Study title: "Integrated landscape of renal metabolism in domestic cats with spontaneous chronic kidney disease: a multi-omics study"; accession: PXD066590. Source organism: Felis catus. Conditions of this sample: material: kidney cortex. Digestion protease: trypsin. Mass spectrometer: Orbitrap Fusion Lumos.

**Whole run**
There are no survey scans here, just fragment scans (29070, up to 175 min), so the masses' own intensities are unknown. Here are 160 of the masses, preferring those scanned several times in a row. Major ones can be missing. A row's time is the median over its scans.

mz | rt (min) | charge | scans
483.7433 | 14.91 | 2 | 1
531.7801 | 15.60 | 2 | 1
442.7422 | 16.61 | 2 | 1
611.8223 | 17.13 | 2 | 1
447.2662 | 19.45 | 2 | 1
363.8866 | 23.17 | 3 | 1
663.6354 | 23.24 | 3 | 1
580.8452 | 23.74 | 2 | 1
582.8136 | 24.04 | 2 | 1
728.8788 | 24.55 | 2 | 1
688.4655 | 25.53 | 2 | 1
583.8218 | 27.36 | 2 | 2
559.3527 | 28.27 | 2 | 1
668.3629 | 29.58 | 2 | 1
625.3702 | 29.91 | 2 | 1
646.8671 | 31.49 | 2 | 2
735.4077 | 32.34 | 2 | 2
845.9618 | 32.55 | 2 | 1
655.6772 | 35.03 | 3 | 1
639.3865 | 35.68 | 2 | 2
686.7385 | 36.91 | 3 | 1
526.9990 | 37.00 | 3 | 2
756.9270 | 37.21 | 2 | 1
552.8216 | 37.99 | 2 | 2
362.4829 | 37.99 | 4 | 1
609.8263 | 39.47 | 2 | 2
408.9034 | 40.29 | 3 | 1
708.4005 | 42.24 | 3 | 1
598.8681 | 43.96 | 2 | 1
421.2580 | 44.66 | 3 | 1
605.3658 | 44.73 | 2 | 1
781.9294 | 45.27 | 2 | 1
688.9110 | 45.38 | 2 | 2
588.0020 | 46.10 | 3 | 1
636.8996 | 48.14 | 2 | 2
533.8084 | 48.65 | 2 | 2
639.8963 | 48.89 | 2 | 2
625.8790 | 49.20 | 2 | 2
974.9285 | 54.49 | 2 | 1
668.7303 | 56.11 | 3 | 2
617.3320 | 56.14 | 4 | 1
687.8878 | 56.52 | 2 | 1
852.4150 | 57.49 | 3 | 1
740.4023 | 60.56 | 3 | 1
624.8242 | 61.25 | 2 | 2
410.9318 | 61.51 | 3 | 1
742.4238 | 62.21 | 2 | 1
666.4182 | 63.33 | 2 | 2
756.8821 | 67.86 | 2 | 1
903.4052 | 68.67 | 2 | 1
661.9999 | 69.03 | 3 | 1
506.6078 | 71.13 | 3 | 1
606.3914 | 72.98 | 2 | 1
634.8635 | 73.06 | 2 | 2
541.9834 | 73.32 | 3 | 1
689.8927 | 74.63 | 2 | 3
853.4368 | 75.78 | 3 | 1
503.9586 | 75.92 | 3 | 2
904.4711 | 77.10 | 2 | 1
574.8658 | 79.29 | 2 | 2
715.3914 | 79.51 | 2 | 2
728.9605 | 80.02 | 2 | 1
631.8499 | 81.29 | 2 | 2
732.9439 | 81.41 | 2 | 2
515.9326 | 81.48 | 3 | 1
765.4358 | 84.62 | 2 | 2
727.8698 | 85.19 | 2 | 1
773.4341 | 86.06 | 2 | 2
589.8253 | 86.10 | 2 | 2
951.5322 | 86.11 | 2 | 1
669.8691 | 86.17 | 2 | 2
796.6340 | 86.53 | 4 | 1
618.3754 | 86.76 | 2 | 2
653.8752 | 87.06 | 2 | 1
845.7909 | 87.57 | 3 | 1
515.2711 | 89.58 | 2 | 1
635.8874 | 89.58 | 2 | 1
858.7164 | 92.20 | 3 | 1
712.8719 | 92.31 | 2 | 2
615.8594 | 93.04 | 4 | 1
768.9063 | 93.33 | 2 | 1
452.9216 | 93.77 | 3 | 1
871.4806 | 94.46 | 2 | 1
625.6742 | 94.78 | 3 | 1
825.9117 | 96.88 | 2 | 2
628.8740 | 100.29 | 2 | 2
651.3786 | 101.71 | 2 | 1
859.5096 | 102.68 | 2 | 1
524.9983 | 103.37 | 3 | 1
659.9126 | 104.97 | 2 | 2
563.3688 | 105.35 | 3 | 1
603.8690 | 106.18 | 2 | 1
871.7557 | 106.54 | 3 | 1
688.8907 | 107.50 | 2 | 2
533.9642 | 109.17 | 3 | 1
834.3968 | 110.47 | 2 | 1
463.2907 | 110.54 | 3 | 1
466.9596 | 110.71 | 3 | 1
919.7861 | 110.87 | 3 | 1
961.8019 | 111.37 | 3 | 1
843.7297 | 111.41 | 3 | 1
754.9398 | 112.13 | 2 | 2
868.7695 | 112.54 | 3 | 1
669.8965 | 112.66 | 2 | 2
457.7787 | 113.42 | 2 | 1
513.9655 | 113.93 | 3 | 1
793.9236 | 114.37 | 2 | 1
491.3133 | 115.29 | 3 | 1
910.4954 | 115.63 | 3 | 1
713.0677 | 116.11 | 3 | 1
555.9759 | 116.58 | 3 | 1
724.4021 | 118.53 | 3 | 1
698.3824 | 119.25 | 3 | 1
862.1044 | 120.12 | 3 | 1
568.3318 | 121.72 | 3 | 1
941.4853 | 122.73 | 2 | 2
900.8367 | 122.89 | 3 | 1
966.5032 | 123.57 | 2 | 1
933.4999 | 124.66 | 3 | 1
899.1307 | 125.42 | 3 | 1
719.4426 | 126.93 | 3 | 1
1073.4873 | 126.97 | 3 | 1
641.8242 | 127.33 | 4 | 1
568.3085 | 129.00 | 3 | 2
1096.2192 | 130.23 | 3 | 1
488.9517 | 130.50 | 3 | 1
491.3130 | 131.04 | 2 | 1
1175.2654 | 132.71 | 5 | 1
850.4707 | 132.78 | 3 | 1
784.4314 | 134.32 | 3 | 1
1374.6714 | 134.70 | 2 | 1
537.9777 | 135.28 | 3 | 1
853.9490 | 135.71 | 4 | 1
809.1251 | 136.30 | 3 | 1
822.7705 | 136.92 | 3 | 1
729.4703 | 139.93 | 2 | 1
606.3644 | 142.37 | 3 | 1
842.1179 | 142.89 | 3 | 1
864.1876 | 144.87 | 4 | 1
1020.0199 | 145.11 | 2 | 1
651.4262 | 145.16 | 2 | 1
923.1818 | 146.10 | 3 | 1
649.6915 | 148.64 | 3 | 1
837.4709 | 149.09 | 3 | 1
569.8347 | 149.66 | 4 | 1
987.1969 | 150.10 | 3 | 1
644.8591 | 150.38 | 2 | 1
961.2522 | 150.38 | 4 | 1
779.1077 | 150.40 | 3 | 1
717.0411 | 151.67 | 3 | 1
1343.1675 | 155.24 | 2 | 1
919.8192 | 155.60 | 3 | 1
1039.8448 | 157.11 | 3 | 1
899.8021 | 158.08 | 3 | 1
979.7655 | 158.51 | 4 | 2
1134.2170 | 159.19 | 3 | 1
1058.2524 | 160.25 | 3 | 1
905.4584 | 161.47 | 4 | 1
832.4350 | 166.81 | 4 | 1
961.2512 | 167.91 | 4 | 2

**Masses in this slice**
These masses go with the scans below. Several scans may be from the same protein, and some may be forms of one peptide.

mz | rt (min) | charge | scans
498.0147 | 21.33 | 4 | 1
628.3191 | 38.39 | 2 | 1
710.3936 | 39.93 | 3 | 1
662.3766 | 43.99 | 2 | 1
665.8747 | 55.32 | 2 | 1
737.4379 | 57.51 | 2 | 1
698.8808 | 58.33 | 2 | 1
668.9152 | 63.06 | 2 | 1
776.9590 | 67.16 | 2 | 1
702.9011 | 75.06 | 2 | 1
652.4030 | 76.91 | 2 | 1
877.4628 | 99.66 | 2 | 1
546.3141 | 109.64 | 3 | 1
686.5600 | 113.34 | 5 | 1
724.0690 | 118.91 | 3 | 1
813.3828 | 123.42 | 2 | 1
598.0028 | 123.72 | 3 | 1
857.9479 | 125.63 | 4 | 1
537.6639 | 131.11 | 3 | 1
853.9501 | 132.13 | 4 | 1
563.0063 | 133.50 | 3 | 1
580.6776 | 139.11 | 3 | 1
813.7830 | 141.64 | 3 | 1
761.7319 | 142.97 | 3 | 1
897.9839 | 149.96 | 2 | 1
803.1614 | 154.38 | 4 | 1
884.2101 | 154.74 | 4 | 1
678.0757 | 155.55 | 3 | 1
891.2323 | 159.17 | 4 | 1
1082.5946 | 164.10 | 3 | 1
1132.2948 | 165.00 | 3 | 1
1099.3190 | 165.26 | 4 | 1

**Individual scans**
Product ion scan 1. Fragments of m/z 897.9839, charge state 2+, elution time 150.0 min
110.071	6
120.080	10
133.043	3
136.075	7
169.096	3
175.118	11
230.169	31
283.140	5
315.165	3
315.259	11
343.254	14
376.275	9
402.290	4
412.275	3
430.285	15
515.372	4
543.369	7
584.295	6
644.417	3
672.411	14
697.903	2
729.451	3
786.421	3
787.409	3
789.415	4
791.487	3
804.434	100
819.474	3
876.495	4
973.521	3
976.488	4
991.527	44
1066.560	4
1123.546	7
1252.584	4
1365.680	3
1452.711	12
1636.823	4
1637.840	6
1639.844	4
ID: [+229.1629]-LSLEFGDPANSLFR (firm, 99%)
Protein: Phosphodiesterase 12 (PDE12, A0ABI7ZSS5)
Marked peaks: 120.08 = imm(F); 169.10 = int. PA; 175.12 = y1; 230.17 = intact tag; 283.14 = int. PAN; 315.17 = int. NSL; 315.26 = a1; 343.25 = b1; 402.29 = a2; 412.28 = b2-H2O; 430.29 = b2; 515.37 = a3; 543.37 = b3; 644.42 = a4; 672.41 = b4; 786.42 = y7-H2O; 787.41 = y7-NH3; 791.49 = a5; 804.43 = y7; 819.47 = b5; 876.50 = b6; 973.52 = b7-H2O; 976.49 = y9; 991.53 = b7; 1123.55 = y10; 1252.58 = y11; 1365.68 = y12; 1452.71 = y13

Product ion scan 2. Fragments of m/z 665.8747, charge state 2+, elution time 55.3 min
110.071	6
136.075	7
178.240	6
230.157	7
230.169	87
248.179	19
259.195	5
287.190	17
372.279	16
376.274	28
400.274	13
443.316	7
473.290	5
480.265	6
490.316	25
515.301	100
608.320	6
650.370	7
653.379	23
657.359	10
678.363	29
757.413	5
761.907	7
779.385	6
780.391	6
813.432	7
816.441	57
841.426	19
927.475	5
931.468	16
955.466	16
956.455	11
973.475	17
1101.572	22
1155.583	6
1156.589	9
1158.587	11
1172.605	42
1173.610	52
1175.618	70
ID: [+229.1629]-GIDYYNK[+229.1629] (firm, 99%)
Protein: Glucosylceramidase beta 3 (gene/pseudogene) (GBA3, A0ABI7ZGT9)
Marked peaks: 136.08 = imm(Y); 230.17 = intact tag; 259.20 = a1; 287.19 = b1; 372.28 = a2; 376.27 = y1; 400.27 = b2; 473.29 = y2-NH3; 490.32 = y2; 515.30 = b3; 650.37 = a4; 653.38 = y3; 657.36 = p-NH3²⁺; 678.36 = b4; 813.43 = a5; 816.44 = y4; 841.43 = b5; 927.48 = a6; 931.47 = y5; 955.47 = b6

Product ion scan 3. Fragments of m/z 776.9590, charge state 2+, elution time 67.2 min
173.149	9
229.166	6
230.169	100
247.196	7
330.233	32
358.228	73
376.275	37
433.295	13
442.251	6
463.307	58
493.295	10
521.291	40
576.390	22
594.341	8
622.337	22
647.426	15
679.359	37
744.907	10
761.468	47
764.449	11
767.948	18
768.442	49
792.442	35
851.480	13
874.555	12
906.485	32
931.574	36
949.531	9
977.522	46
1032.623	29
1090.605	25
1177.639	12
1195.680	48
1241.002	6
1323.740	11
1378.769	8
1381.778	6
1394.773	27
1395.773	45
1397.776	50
ID: [+229.1629]-QYTGINAISK[+229.1629] (firm, 99%)
Protein: Actin related protein 3 (ACTR3, A0ABI7YX96)
Marked peaks: 230.17 = intact tag; 330.23 = a1; 358.23 = b1; 376.28 = y1; 463.31 = y2; 493.30 = a2; 521.29 = b2; 576.39 = y3; 594.34 = a3; 622.34 = b3; 647.43 = y4; 679.36 = b4; 761.47 = y5; 764.45 = a5; 767.95 = p-H2O²⁺; 768.44 = p-NH3²⁺; 792.44 = b5; 874.56 = y6; 906.49 = b6; 931.57 = y7; 949.53 = a7; 977.52 = b7; 1032.62 = y8; 1090.61 = b8; 1177.64 = b9; 1195.68 = y9

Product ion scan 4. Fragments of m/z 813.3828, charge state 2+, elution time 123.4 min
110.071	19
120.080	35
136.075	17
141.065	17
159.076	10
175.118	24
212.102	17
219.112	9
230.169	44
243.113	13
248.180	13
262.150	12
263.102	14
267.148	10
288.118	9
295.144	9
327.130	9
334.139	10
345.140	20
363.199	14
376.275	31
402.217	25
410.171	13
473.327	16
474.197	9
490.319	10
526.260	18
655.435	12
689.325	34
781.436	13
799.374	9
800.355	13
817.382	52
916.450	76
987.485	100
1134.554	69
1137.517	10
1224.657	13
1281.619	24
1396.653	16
ID: GTADFFAVQYYTSR (firm, 99%)
Protein: Glucosylceramidase beta 3 (gene/pseudogene) (GBA3, A0ABI7ZGT9)
Marked peaks: 120.08 = imm(F); 136.08 = imm(Y); 141.07 = b2-H2O; 159.08 = b2; 175.12 = y1; 212.10 = b3-H2O; 219.11 = int. FA; 262.15 = y2; 263.10 = int. DF; 267.15 = int. FF-CO; 288.12 = int. TAD; 295.14 = int. FF; 327.13 = b4-H2O; 334.14 = int. ADF; 345.14 = b4; 363.20 = y3; 410.17 = int. DFF; 474.20 = b5-H2O; 526.26 = y4; 689.33 = y5; 799.37 = y6-H2O; 800.36 = y6-NH3; 817.38 = y6; 916.45 = y7; 987.49 = y8; 1134.55 = y9; 1281.62 = y10; 1396.65 = y11

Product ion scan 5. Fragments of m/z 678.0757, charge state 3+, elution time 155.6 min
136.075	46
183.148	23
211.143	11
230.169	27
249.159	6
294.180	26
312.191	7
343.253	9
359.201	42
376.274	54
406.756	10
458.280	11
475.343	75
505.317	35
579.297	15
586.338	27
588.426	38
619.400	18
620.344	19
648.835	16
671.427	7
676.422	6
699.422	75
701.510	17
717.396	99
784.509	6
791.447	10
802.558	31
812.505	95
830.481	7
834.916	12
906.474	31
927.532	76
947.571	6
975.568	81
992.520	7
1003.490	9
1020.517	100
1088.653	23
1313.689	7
ID: [+229.1629]-IYIGDDNPLTLIVK[+229.1629] (firm, 99%)
Protein: Integrin subunit alpha V (ITGAV, A0ABI7YCS4)
Marked peaks: 136.08 = imm(Y); 230.17 = intact tag; 294.18 = int. PLT-H2O; 312.19 = int. PLT; 343.25 = b1; 376.27 = y1; 475.34 = y2; 588.43 = y3; 619.40 = b3; 676.42 = b4; 701.51 = y4; 791.45 = b5; 802.56 = y5; 906.47 = b6; 992.52 = a7; 1003.49 = b7-NH3; 1020.52 = b7; 1313.69 = b10-H2O

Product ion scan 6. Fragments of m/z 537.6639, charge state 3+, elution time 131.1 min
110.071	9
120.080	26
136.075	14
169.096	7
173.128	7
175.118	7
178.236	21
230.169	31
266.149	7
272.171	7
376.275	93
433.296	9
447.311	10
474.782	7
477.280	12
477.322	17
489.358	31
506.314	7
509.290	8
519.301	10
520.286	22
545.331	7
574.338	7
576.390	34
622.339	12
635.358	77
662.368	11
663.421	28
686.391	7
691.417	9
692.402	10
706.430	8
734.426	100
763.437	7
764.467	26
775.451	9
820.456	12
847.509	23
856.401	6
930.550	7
ID: [+229.1629]-YIEVITSSIK[+229.1629] (firm, 99%)
Protein: BRICK1 subunit of SCAR/WAVE actin nucleating complex (BRK1, A0ABI7WZC4)
Marked peaks: 136.08 = imm(Y); 230.17 = intact tag; 376.28 = y1; 489.36 = y2; 506.31 = b2; 576.39 = y3; 635.36 = b3; 663.42 = y4; 706.43 = a4; 734.43 = b4; 764.47 = y5; 847.51 = b5; 930.55 = b6-H2O

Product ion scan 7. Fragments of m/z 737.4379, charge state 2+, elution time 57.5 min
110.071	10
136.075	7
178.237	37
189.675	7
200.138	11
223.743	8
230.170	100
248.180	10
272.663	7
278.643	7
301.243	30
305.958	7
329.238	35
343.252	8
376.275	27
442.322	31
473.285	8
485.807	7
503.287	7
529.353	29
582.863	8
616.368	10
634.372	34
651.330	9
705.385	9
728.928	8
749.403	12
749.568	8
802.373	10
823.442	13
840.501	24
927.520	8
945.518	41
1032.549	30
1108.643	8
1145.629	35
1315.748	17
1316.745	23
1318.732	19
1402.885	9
ID: [+229.1629]-VLSPVDSGNK[+229.1629] (firm, 99%)
Protein: Spectrin beta chain (SPTB, A0ABI8ABE0)
Marked peaks: 230.17 = intact tag; 301.24 = a1; 329.24 = b1; 376.28 = y1; 442.32 = b2; 529.35 = b3; 634.37 = y4; 728.93 = p-NH3²⁺; 749.40 = y5; 840.50 = b6; 945.52 = y7; 1032.55 = y8; 1145.63 = y9

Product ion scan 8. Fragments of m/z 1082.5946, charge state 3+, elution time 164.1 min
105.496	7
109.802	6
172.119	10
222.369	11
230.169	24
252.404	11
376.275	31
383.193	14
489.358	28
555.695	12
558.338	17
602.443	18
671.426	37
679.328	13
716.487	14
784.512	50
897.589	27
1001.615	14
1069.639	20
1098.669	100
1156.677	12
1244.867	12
ID: [+229.1629]-TNILLLGDSMGDLTMADGVPGVENILK[+229.1629] selected as M+1 (good, 90%)
Protein: 5'-nucleotidase (NT5C3A, A0ABI8A2J0)
Marked peaks: 230.17 = intact tag; 376.28 = y1; 383.19 = int. PGVE; 489.36 = y2; 558.34 = b3; 602.44 = y3; 671.43 = b4; 716.49 = y4; 784.51 = b5; 897.59 = b6; 1001.62 = y7; 1069.64 = b8; 1098.67 = y8; 1156.68 = b9

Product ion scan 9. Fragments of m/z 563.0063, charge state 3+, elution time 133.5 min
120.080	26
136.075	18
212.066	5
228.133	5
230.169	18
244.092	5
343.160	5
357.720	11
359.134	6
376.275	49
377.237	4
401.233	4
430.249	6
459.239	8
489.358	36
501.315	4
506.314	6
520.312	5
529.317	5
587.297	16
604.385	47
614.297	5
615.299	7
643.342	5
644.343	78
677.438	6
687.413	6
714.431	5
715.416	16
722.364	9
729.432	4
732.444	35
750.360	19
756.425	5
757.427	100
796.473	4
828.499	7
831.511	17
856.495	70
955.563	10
ID: [+229.1629]-AEVDLVVQDLK[+229.1629] (firm, 99%)
Protein: Selenocysteine lyase (SCLY, A0ABI7X0A7)
Marked peaks: 228.13 = int. VQ; 230.17 = intact tag; 244.09 = int. QD; 343.16 = int. VQD; 357.72 = y4-H2O²⁺; 376.28 = y1; 430.25 = b2; 489.36 = y2; 529.32 = b3; 604.39 = y3; 644.34 = b4; 714.43 = y4-H2O; 715.42 = y4-NH3; 729.43 = a5; 732.44 = y4; 757.43 = b5; 828.50 = a6; 831.51 = y5; 856.50 = b6; 955.56 = b7

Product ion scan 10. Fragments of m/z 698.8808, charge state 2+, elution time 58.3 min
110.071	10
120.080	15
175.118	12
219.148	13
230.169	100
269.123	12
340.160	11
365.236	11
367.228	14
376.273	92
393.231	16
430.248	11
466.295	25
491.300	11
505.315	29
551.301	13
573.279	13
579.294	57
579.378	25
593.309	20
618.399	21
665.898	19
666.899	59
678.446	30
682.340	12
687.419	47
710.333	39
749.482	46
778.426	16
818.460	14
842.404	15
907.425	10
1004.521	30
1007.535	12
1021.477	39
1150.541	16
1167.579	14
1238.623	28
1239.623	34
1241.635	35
ID: [+229.1629]-YGEMPVDK[+229.1629] (firm, 99%)
Protein: Scaffold protein ILK (ILK, A0ABI7Z7G9)
Marked peaks: 230.17 = intact tag; 365.24 = a1; 376.27 = y1; 393.23 = b1; 491.30 = y2; 551.30 = a3; 579.29 = b3; 682.34 = a4; 687.42 = y4; 710.33 = b4; 818.46 = y5; 1004.52 = y7; 1021.48 = b7
Looks chimeric with: [+229.1629]-HVLVAPGNAGTAC[+57.0215]LEK[+229.1629]/3 at m/z 699.06, with 466.30 = b2; 505.32 = y2; 579.38 = b3; 618.40 = y3; 678.45 = b4; 749.48 = b5; 778.43 = y4; 1007.54 = y7

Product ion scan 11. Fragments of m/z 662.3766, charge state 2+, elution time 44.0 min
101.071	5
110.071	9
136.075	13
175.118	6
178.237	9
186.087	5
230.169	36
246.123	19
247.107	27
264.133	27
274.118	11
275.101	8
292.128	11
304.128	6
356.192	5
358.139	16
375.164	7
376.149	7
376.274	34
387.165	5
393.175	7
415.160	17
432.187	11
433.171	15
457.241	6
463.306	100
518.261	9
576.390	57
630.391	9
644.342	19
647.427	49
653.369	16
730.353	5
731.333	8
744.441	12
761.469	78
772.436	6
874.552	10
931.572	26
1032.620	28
Compared with scan 3, the neutral mass is about 229.16 Da lighter. Shared peaks include that scan's y1, y2, y3, y4, y5, y6, y7 and y8. Shifted by that mass: that scan's b2 to 292.13, b3 to 393.18.
ID: QYTGINAISK[+229.1629] (firm, 99%)
Protein: Actin related protein 3 (ACTR3, A0ABI7YX96)
Marked peaks: 101.07 = a1; 136.08 = imm(Y); 186.09 = int. NA; 230.17 = intact tag; 264.13 = a2; 274.12 = b2-H2O; 275.10 = b2-NH3; 292.13 = b2; 356.19 = int. GINA; 375.16 = b3-H2O; 376.15 = b3-NH3; 376.27 = y1; 393.18 = b3; 432.19 = b4-H2O; 433.17 = b4-NH3; 463.31 = y2; 576.39 = y3; 647.43 = y4; 653.37 = p-H2O²⁺; 730.35 = b7-H2O; 731.33 = b7-NH3; 744.44 = y5-NH3; 761.47 = y5; 874.55 = y6; 931.57 = y7; 1032.62 = y8

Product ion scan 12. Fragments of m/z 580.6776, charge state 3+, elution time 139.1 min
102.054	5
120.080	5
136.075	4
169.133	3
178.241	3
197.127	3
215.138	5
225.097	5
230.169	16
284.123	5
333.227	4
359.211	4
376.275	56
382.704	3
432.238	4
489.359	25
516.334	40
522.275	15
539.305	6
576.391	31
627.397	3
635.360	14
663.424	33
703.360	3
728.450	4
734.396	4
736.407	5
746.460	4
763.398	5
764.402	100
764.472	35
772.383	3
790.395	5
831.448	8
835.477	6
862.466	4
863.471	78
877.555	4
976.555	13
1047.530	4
Relative to scan 6, this peptide measures about 129.04 Da heavier. Shared peaks include scan 6's y1, y2, y3, y4 and y5. Moved by the same mass: scan 6's b2 to 635.36 (b3 here), b3 to 764.40 (b4 here), b4 to 863.47 (b5 here), b5 to 976.56 (b6 here).
ID: [+229.1629]-EYIEVITSSIK[+229.1629] (firm, 99%)
Protein: BRICK1 subunit of SCAR/WAVE actin nucleating complex (BRK1, A0ABI7WZC4)
Marked peaks: 102.05 = imm(E); 136.08 = imm(Y); 197.13 = int. IT-H2O; 215.14 = int. IT; 230.17 = intact tag; 359.21 = b1; 376.28 = y1; 489.36 = y2; 522.28 = b2; 576.39 = y3; 635.36 = b3; 663.42 = y4; 736.41 = a4; 746.46 = y5-H2O; 764.40 = b4; 764.47 = y5; 835.48 = a5; 863.47 = b5; 877.56 = y6; 976.56 = b6

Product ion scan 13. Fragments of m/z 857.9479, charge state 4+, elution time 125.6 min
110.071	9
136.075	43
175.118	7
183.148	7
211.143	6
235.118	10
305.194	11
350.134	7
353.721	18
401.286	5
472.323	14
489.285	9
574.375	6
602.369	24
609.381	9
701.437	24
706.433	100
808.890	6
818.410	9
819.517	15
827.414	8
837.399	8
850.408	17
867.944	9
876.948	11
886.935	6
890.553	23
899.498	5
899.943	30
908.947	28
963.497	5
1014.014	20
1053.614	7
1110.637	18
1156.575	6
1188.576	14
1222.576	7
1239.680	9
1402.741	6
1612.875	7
ID: [+229.1629]-TTGIVM[+15.9949]DSGDGVTHTVPIYEGYALPHAILR (firm, 99%)
Protein: Actin, cytoplasmic 1 (ACTB, A0ABI7WIJ4)
Marked peaks: 110.07 = imm(H); 136.08 = imm(Y); 175.12 = y1; 183.15 = int. PI-CO; 211.14 = int. PI; 235.12 = int. PH; 305.19 = y5²⁺; 350.13 = int. YEG; 353.72 = y6²⁺; 401.29 = y3; 472.32 = y4; 489.29 = b3; 574.38 = a4; 602.37 = b4; 609.38 = y5; 701.44 = b5; 706.43 = y6; 808.89 = b14²⁺; 819.52 = y7; 850.41 = b15-H2O²⁺; 890.55 = y8; 899.50 = b7-CH4SO; 899.94 = b16-H2O²⁺; 908.95 = b16²⁺; 963.50 = b7; 1014.01 = b18²⁺; 1053.61 = y9; 1110.64 = y10; 1188.58 = b21²⁺; 1222.58 = b10; 1239.68 = y11; 1402.74 = y12; 1612.88 = y14

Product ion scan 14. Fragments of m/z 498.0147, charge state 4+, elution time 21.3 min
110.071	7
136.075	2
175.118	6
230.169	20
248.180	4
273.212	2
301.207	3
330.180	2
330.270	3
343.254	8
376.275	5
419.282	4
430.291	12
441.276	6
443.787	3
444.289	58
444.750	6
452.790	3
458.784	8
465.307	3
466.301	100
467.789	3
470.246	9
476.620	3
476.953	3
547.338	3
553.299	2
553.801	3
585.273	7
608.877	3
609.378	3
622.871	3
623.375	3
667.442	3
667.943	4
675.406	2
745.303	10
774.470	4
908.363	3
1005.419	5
ID: [+229.1629]-ATQK[+229.1629]PPYC[+57.0215]DGTHR (firm, 99%)
Protein: MLLT6, PHD finger containing (A0ABI7YNF9)
Marked peaks: 110.07 = imm(H); 136.08 = imm(Y); 175.12 = y1; 230.17 = intact tag; 273.21 = a1; 301.21 = b1; 444.29 = b4²⁺; 470.25 = y4; 585.27 = y5; 622.87 = b7²⁺; 623.38 = b7²⁺ 13C; 745.30 = y6; 908.36 = y7; 1005.42 = y8

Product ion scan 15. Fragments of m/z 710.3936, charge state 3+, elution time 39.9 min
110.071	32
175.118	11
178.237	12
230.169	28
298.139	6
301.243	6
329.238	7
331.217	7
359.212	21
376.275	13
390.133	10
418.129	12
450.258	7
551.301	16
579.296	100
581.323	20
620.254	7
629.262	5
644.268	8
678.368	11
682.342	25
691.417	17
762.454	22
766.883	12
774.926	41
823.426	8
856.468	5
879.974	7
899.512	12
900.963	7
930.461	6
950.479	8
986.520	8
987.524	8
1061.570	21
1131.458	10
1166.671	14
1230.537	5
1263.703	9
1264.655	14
ID: [+229.1629]-VHDERPEASGPQLLPVR (firm, 99%)
Protein: NAD kinase 2, mitochondrial (NADK2, A0ABI7YD83)
Marked peaks: 110.07 = imm(H); 175.12 = y1; 230.17 = intact tag; 298.14 = int. PEA; 301.24 = a1; 329.24 = b1; 581.32 = b3; 766.88 = b12²⁺; 774.93 = y14²⁺; 823.43 = b13²⁺; 879.97 = b14²⁺; 900.96 = y16²⁺; 1263.70 = y12

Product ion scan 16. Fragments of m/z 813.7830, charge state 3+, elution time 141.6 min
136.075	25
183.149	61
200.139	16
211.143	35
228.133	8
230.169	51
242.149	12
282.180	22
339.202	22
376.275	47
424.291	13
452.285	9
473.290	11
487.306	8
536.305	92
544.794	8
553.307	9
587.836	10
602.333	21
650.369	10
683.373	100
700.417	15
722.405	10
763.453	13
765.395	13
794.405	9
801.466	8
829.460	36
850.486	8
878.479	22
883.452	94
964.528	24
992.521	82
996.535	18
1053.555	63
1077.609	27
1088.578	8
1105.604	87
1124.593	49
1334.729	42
ID: unknown

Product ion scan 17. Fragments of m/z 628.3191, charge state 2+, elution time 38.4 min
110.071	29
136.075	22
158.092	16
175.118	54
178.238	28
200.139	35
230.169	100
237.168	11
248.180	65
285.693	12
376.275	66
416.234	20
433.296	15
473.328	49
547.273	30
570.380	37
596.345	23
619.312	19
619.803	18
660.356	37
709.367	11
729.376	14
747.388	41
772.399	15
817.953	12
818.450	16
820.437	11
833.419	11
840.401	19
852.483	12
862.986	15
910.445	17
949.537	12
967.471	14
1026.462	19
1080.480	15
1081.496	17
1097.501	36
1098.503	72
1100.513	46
ID: [+229.1629]-GEMLSYGNR (firm, 99%)
Protein: Queuosine 5'-phosphate N-glycosylase/hydrolase (C9orf64, A0ABI7WK26)
Marked peaks: 136.08 = imm(Y); 158.09 = y1-NH3; 175.12 = y1; 230.17 = intact tag; 416.23 = b2; 547.27 = b3; 619.31 = p-H2O²⁺; 619.80 = p-NH3²⁺; 660.36 = b4; 729.38 = b5-H2O; 747.39 = b5; 840.40 = y7; 910.45 = b6; 967.47 = b7

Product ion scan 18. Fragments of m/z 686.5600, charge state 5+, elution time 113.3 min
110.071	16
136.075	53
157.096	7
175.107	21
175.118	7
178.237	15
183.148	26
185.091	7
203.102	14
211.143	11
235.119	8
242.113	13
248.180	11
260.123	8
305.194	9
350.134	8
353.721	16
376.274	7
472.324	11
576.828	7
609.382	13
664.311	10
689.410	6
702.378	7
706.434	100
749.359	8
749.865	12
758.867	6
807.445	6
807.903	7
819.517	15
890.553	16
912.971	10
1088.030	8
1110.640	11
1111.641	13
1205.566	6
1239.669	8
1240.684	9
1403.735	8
The same neutral mass as scan 13, in a different charge state, but 12 min earlier. Shared peaks include scan 13's y5, y5²⁺, y6, y6²⁺, y7, y8, y10 and y11.
ID: [+229.1629]-TTGIVM[+15.9949]DSGDGVTHTVPIYEGYALPHAILR (good, 90%)
Protein: Actin, cytoplasmic 1 (ACTB, A0ABI7WIJ4)
Marked peaks: 110.07 = imm(H); 136.08 = imm(Y); 157.10 = int. GV; 175.12 = y1; 183.15 = int. PI-CO; 211.14 = int. PI; 235.12 = int. PH; 305.19 = y5²⁺; 350.13 = int. YEG; 353.72 = y6²⁺; 472.32 = y4; 609.38 = y5; 689.41 = y6-NH3; 706.43 = y6; 819.52 = y7; 890.55 = y8; 1110.64 = y10; 1111.64 = y10 13C; 1239.67 = y11

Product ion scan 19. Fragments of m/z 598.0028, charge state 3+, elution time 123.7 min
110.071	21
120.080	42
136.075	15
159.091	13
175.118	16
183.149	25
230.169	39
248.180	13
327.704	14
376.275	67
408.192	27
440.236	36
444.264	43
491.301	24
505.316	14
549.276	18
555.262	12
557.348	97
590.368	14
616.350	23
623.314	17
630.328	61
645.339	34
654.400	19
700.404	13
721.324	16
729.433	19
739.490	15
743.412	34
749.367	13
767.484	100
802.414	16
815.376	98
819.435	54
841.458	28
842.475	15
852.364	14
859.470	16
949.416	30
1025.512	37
ID: [+229.1629]-VDIPLPIPYDHQR (firm, 99%)
Protein: Platelet-derived growth factor receptor beta (PDGFRB, A0ABI7YSN9)
Marked peaks: 110.07 = imm(H); 136.08 = imm(Y); 175.12 = y1; 230.17 = intact tag; 408.19 = y6²⁺; 440.24 = y3; 444.26 = b2; 555.26 = y4; 557.35 = b3; 654.40 = b4; 739.49 = a5; 767.48 = b5; 815.38 = y6; 1025.51 = y8

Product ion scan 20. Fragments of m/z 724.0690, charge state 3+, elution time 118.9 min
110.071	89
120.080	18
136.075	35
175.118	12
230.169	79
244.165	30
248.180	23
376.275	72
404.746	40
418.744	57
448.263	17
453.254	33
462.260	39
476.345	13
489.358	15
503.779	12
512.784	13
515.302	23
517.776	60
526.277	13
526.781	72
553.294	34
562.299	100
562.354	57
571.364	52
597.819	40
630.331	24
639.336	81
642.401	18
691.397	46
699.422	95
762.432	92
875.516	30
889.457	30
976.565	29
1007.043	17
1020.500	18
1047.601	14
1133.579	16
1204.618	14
ID: [+229.1629]-LIDAGHSEAATIAEWK[+229.1629] (firm, 99%)
Protein: Spectrin beta chain (SPTB, A0ABI8ABE0)
Marked peaks: 110.07 = imm(H); 230.17 = intact tag; 376.28 = y1; 418.74 = b6²⁺; 453.25 = b7-H2O²⁺; 462.26 = b7²⁺; 515.30 = y7-H2O²⁺; 517.78 = b8-H2O²⁺; 526.78 = b8²⁺; 553.29 = b9-H2O²⁺; 562.30 = b9²⁺; 562.35 = y2; 571.36 = b3; 597.82 = b10²⁺; 639.34 = b11-H2O²⁺; 642.40 = b4; 691.40 = y3; 699.42 = b5; 762.43 = y4; 875.52 = y5; 976.57 = y6; 1047.60 = y7

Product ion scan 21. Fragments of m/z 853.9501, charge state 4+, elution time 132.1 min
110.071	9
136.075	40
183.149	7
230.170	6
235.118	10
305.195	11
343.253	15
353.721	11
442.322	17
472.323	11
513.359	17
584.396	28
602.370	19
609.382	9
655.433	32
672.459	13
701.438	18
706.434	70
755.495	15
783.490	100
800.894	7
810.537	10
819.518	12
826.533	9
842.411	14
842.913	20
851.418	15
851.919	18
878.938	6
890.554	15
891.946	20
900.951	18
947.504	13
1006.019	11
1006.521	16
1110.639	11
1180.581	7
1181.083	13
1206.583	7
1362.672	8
Against scan 13, this peptide measures about 15.99 Da lighter. The peaks in common include that scan's y4, y5, y5²⁺, y6, y6²⁺, y7, y8 and y10. Shifted by that mass, divided by the ion's charge: scan 13's b7 to 947.50, b10 to 1206.58, b14²⁺ to 800.89, b16²⁺ to 900.95, b18²⁺ to 1006.02.
ID: [+229.1629]-TTGIVMDSGDGVTHTVPIYEGYALPHAILR (firm, 99%)
Protein: Actin, cytoplasmic 1 (ACTB, A0ABI7WIJ4)
Marked peaks: 110.07 = imm(H); 136.08 = imm(Y); 230.17 = intact tag; 235.12 = int. PH; 305.20 = y5²⁺; 353.72 = y6²⁺; 472.32 = y4; 602.37 = b4; 609.38 = y5; 701.44 = b5; 706.43 = y6; 800.89 = b14²⁺; 819.52 = y7; 842.41 = b15-H2O²⁺; 842.91 = b15-H2O²⁺ 13C; 851.42 = b15²⁺; 851.92 = b15²⁺ 13C; 890.55 = y8; 891.95 = b16-H2O²⁺; 900.95 = b16²⁺; 947.50 = b7; 1006.02 = b18²⁺; 1006.52 = b18²⁺ 13C; 1110.64 = y10; 1180.58 = b21²⁺; 1181.08 = b21²⁺ 13C; 1206.58 = b10; 1362.67 = b12

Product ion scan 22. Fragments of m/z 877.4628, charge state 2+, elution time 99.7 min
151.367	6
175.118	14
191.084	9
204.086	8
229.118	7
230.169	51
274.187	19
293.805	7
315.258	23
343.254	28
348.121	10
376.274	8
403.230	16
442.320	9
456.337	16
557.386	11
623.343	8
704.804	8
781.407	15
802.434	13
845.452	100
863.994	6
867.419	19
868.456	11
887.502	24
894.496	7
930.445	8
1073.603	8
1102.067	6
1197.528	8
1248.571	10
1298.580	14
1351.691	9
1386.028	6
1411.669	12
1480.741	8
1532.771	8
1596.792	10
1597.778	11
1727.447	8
ID: [+229.1629]-LLTSQDVSYDEVR (firm, 99%)
Protein: Spectrin beta chain (SPTB, A0ABI8ABE0)
Marked peaks: 175.12 = y1; 229.12 = int. EV; 230.17 = intact tag; 274.19 = y2; 315.26 = a1; 343.25 = b1; 403.23 = y3; 456.34 = b2; 557.39 = b3; 867.42 = y7; 868.46 = p-H2O²⁺; 887.50 = b6; 1073.60 = b8; 1197.53 = y10; 1298.58 = y11; 1351.69 = b10; 1411.67 = y12; 1480.74 = b11

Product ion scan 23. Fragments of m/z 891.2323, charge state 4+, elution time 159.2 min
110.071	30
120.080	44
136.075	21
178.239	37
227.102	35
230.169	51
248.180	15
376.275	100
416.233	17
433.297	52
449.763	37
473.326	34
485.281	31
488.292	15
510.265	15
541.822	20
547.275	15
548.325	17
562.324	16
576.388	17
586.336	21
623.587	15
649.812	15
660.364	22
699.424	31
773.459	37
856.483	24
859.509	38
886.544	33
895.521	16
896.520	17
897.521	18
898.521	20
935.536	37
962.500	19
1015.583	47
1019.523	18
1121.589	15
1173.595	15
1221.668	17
ID: [+229.1629]-TSPAIQAAIDLTAGAAGGTAC[+57.0215]VLTGQPFDTVK[+229.1629] selected as M+1 (tentative, 60%)
Protein: Solute carrier family 25 member 15 (SLC25A15, A0ABI7YN85), if the peptide is right
Marked peaks: 120.08 = imm(F); 230.17 = intact tag; 376.28 = y1; 576.39 = y3; 586.34 = b4; 699.42 = b5; 898.52 = b7; 935.54 = y6; 1221.67 = y9

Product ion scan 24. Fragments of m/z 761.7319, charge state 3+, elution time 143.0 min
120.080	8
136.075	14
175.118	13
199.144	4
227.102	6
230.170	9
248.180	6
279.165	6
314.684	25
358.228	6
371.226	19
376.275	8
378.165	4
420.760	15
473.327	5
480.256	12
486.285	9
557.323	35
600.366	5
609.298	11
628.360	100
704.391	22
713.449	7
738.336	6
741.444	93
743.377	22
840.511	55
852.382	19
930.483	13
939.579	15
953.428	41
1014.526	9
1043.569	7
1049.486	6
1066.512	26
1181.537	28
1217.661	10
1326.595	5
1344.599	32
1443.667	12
ID: [+229.1629]-GAQAAIVVYDITNEESFAR (firm, 99%)
Protein: RAB5A, member RAS oncogene family (RAB5A, A0ABI7X7R5)
Marked peaks: 120.08 = imm(F); 136.08 = imm(Y); 175.12 = y1; 199.14 = int. VV; 230.17 = intact tag; 358.23 = b2; 378.17 = int. VYD; 480.26 = y4; 486.29 = b3; 557.32 = b4; 600.37 = a5; 609.30 = y5; 628.36 = b5; 713.45 = a6; 738.34 = y6; 741.44 = b6; 840.51 = b7; 852.38 = y7; 939.58 = b8; 953.43 = y8; 1049.49 = y9-NH3; 1066.51 = y9; 1181.54 = y10; 1217.66 = b10; 1326.60 = y11-H2O; 1344.60 = y11; 1443.67 = y12

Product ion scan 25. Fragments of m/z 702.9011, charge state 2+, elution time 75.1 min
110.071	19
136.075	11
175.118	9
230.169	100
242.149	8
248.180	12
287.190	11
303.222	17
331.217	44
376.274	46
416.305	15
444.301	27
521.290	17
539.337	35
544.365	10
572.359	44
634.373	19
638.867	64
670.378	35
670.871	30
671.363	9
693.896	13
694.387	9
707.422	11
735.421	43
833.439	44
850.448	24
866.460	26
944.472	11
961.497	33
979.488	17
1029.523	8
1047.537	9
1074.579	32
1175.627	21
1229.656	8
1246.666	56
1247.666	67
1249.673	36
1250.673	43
ID: [+229.1629]-TIQYMYK[+229.1629] (firm, 99%)
Protein: Legumain (LGMN, A0ABI7XKC3)
Marked peaks: 136.08 = imm(Y); 230.17 = intact tag; 242.15 = int. IQ; 303.22 = a1; 331.22 = b1; 376.27 = y1; 416.31 = a2; 444.30 = b2; 539.34 = y2; 544.37 = a3; 572.36 = b3; 670.38 = y3; 693.90 = p-H2O²⁺; 694.39 = p-NH3²⁺; 707.42 = a4; 735.42 = b4; 833.44 = y4; 866.46 = b5; 944.47 = y5-NH3; 961.50 = y5; 1029.52 = b6; 1074.58 = y6

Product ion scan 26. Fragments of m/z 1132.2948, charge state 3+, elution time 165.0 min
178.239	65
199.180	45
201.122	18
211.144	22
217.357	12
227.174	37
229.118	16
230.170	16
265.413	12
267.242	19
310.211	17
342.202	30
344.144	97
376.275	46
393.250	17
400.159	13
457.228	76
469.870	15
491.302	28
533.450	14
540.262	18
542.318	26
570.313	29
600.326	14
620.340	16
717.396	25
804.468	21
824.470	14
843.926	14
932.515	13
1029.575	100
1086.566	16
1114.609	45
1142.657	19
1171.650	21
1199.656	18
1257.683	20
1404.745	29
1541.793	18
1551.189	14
ID: IIDDLLTNGVIPIVTLYHFDLPQALEDK[+229.1629] (firm, 99%)
Protein: Glucosylceramidase beta 3 (gene/pseudogene) (GBA3, A0ABI7ZGT9)
Marked peaks: 199.18 = a2; 201.12 = int. VT; 211.14 = int. IP; 227.17 = b2; 229.12 = int. ID; 230.17 = intact tag; 310.21 = int. VIP; 342.20 = b3; 344.14 = int. IDD; 376.28 = y1; 400.16 = int. HFD; 457.23 = b4; 491.30 = y2; 542.32 = a5; 570.31 = b5; 620.34 = y3; 804.47 = y5; 843.93 = y12-H2O²⁺; 932.52 = y6; 1029.58 = y7; 1114.61 = y17²⁺; 1142.66 = y8; 1257.68 = y9; 1404.75 = y10; 1541.79 = y11

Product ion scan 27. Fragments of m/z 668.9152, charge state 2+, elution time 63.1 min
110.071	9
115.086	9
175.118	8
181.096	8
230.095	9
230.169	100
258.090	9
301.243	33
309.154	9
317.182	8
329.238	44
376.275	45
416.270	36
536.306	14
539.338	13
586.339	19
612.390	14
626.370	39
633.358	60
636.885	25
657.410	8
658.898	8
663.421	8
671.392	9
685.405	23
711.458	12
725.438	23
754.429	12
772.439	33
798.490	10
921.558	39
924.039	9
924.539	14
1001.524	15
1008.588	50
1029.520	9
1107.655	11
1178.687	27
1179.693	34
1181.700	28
ID: [+229.1629]-VSPVVSYK[+229.1629] (firm, 99%)
Protein: Integrin subunit alpha V (ITGAV, A0ABI7YCS4)
Marked peaks: 230.17 = intact tag; 301.24 = a1; 329.24 = b1; 376.28 = y1; 416.27 = b2; 539.34 = y2; 612.39 = b4; 626.37 = y3; 711.46 = b5; 725.44 = y4; 798.49 = b6; 921.56 = y6; 1008.59 = y7

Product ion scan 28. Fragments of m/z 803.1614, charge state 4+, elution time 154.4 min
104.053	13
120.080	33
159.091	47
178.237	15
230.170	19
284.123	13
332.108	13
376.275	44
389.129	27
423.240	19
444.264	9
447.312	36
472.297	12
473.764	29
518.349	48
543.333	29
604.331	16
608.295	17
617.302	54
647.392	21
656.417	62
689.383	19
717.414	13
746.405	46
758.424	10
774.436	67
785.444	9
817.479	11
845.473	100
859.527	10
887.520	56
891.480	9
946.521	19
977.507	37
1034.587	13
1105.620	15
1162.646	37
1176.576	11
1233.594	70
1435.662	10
ID: [+229.1629]-GMVSLGIFAGWAEPADTNSVSDQEAAK[+229.1629] (good, 90%)
Protein: Glucosylceramidase beta 3 (gene/pseudogene) (GBA3, A0ABI7ZGT9)
Marked peaks: 104.05 = imm(M); 120.08 = imm(F); 159.09 = imm(W); 230.17 = intact tag; 284.12 = int. PAD; 376.28 = y1; 447.31 = y2; 518.35 = y3; 604.33 = b4; 647.39 = y4; 717.41 = b5; 758.42 = y5-NH3; 774.44 = b6; 859.53 = a7; 887.52 = b7; 977.51 = y7; 1034.59 = b8; 1105.62 = b9; 1162.65 = b10

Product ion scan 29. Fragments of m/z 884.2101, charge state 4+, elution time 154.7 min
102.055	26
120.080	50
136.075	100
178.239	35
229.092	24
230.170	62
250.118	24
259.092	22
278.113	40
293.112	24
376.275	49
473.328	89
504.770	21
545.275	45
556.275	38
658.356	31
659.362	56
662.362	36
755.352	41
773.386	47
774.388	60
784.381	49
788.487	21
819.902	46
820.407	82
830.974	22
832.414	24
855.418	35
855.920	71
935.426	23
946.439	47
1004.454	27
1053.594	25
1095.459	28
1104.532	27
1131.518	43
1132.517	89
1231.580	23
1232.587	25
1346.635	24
ID: [+229.1629]-ADVIHAC[+57.0215]DIVEDAAIAYGYNNIQMALPK[+229.1629] (good, 90%)
Protein: Phenylalanine--tRNA ligase beta subunit (FARSB, A0ABI7ZBD6)
Marked peaks: 102.06 = imm(E); 136.08 = imm(Y); 230.17 = intact tag; 376.28 = y1; 473.33 = y2; 556.28 = b8²⁺; 784.38 = b12²⁺; 788.49 = y5; 819.90 = b13²⁺; 820.41 = b13²⁺ 13C; 855.42 = b14²⁺; 855.92 = b14²⁺ 13C

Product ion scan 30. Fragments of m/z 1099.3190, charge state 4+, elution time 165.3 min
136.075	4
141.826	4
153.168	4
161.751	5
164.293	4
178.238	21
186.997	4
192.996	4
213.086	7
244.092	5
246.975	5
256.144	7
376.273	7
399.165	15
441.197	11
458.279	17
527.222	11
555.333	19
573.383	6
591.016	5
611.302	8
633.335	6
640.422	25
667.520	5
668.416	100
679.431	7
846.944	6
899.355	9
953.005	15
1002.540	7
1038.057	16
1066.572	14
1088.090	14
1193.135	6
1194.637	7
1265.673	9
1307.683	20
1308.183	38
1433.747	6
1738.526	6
ID: [+229.1629]-VEPIPWDQAEGDLTPDEVVAVVNQGLQEGERDFGVK[+229.1629] (good, 90%)
Protein: Adenosine deaminase (ADA, A0ABI7YI20)
Marked peaks: 213.09 = int. PD; 244.09 = int. DQ; 376.27 = y1; 399.17 = int. PWD; 441.20 = int. PDEV; 458.28 = b2; 527.22 = int. PWDQ; 555.33 = b3; 611.30 = int. PDEVVA; 633.34 = y9²⁺; 640.42 = a4; 668.42 = b4; 679.43 = y4; 953.01 = y15²⁺; 1002.54 = y16²⁺; 1038.06 = y17²⁺; 1066.57 = b7; 1193.14 = y20-NH3²⁺; 1194.64 = b8; 1265.67 = b9; 1307.68 = y22²⁺; 1308.18 = y22²⁺ 13C

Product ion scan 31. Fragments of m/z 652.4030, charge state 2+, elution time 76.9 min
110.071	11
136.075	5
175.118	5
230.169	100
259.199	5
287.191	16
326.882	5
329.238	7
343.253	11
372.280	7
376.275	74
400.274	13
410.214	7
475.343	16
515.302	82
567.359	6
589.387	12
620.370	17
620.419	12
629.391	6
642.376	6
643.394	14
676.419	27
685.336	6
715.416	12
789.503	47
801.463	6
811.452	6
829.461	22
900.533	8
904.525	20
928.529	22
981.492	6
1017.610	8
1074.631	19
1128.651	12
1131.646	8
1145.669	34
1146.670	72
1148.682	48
ID: [+229.1629]-GLDISNVK[+229.1629] (firm, 99%)
Protein: RNA helicase (DDX3X, A0ABI7VTC2)
Marked peaks: 230.17 = intact tag; 259.20 = a1; 287.19 = b1; 372.28 = a2; 376.28 = y1; 400.27 = b2; 475.34 = y2; 515.30 = b3; 589.39 = y3; 643.39 = p-H2O²⁺; 676.42 = y4; 715.42 = b5; 789.50 = y5; 801.46 = a6; 811.45 = b6-H2O; 829.46 = b6; 900.53 = a7; 904.53 = y6; 928.53 = b7; 1017.61 = y7

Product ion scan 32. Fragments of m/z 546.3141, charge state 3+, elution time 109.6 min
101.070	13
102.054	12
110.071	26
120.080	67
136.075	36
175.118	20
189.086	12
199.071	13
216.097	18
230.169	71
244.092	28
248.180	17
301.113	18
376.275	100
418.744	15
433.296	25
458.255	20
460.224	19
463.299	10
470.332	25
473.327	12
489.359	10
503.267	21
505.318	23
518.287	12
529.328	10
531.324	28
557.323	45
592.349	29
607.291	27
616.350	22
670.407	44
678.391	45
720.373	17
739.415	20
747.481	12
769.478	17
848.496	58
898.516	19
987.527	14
ID: [+229.1629]-NNVIVEFSEK[+229.1629] (firm, 99%)
Protein: SGT1 homolog, MIS12 kinetochore complex assembly cochaperone (SUGT1, A0ABI7YR46)
Marked peaks: 102.05 = imm(E); 120.08 = imm(F); 230.17 = intact tag; 376.28 = y1; 458.26 = b2; 505.32 = y2; 529.33 = a3; 557.32 = b3; 592.35 = y3; 670.41 = b4; 739.42 = y4; 769.48 = b5; 898.52 = b6

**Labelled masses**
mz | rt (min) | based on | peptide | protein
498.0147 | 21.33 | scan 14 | [+229.1629]-ATQK[+229.1629]PPYC[+57.0215]DGTHR | MLLT6, PHD finger containing (A0ABI7YNF9)
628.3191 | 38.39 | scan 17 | [+229.1629]-GEMLSYGNR | C9orf64
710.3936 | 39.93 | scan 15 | [+229.1629]-VHDERPEASGPQLLPVR | NADK2
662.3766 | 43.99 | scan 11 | QYTGINAISK[+229.1629] | ACTR3
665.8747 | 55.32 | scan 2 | [+229.1629]-GIDYYNK[+229.1629] | GBA3
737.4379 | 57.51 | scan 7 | [+229.1629]-VLSPVDSGNK[+229.1629] | SPTB
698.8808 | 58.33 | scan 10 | [+229.1629]-YGEMPVDK[+229.1629] | ILK
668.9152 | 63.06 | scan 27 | [+229.1629]-VSPVVSYK[+229.1629] | ITGAV
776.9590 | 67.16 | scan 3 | [+229.1629]-QYTGINAISK[+229.1629] | ACTR3
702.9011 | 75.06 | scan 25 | [+229.1629]-TIQYMYK[+229.1629] | LGMN
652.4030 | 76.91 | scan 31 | [+229.1629]-GLDISNVK[+229.1629] | DDX3X
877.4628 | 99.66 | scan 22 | [+229.1629]-LLTSQDVSYDEVR | SPTB
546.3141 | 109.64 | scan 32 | [+229.1629]-NNVIVEFSEK[+229.1629] | SUGT1
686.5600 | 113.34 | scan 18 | [+229.1629]-TTGIVM[+15.9949]DSGDGVTHTVPIYEGYALPHAILR | ACTB
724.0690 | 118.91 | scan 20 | [+229.1629]-LIDAGHSEAATIAEWK[+229.1629] | SPTB
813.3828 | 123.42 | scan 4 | GTADFFAVQYYTSR | GBA3
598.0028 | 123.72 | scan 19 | [+229.1629]-VDIPLPIPYDHQR | PDGFRB
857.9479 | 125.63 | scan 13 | [+229.1629]-TTGIVM[+15.9949]DSGDGVTHTVPIYEGYALPHAILR | ACTB
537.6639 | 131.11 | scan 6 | [+229.1629]-YIEVITSSIK[+229.1629] | BRK1
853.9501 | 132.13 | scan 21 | [+229.1629]-TTGIVMDSGDGVTHTVPIYEGYALPHAILR | ACTB
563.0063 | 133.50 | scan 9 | [+229.1629]-AEVDLVVQDLK[+229.1629] | SCLY
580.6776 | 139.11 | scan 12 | [+229.1629]-EYIEVITSSIK[+229.1629] | BRK1
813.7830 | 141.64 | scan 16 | unknown | -
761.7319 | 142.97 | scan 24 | [+229.1629]-GAQAAIVVYDITNEESFAR | RAB5A
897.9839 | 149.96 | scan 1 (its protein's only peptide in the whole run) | [+229.1629]-LSLEFGDPANSLFR | PDE12 (rests on one peptide)
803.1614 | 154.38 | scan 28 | [+229.1629]-GMVSLGIFAGWAEPADTNSVSDQEAAK[+229.1629] | GBA3
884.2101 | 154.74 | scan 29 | [+229.1629]-ADVIHAC[+57.0215]DIVEDAAIAYGYNNIQMALPK[+229.1629] | FARSB
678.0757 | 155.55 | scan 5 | [+229.1629]-IYIGDDNPLTLIVK[+229.1629] | ITGAV
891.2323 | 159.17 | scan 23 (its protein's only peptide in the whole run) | [+229.1629]-TSPAIQAAIDLTAGAAGGTAC[+57.0215]VLTGQPFDTVK[+229.1629] selected as M+1 (uncertain) | SLC25A15, if the peptide is right (rests on one peptide)
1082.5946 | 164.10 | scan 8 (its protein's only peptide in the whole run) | [+229.1629]-TNILLLGDSMGDLTMADGVPGVENILK[+229.1629] selected as M+1 | NT5C3A (rests on one peptide)
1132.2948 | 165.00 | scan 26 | IIDDLLTNGVIPIVTLYHFDLPQALEDK[+229.1629] | GBA3
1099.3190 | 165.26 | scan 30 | [+229.1629]-VEPIPWDQAEGDLTPDEVVAVVNQGLQEGERDFGVK[+229.1629] | ADA

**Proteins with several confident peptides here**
- Scans 2, 4, 26 and 28: 4 peptides of Glucosylceramidase beta 3 (gene/pseudogene) (GBA3, A0ABI7ZGT9). These scans cover residues 96-130, 218-244 and 299-312 of its 469 residues.
- Scans 5 and 27: 2 peptides of Integrin subunit alpha V (ITGAV, A0ABI7YCS4). These scans cover residues 646-659 and 755-762 of its 1061 residues.
- Scans 6 and 12: 2 peptides of BRICK1 subunit of SCAR/WAVE actin nucleating complex (BRK1, A0ABI7WZC4). These scans cover residues 20-30 of its 112 residues.
- Scans 7, 20 and 22: 3 peptides of Spectrin beta chain (SPTB, A0ABI8ABE0). These scans cover residues 1224-1233, 1294-1306 and 1757-1772 of its 2326 residues.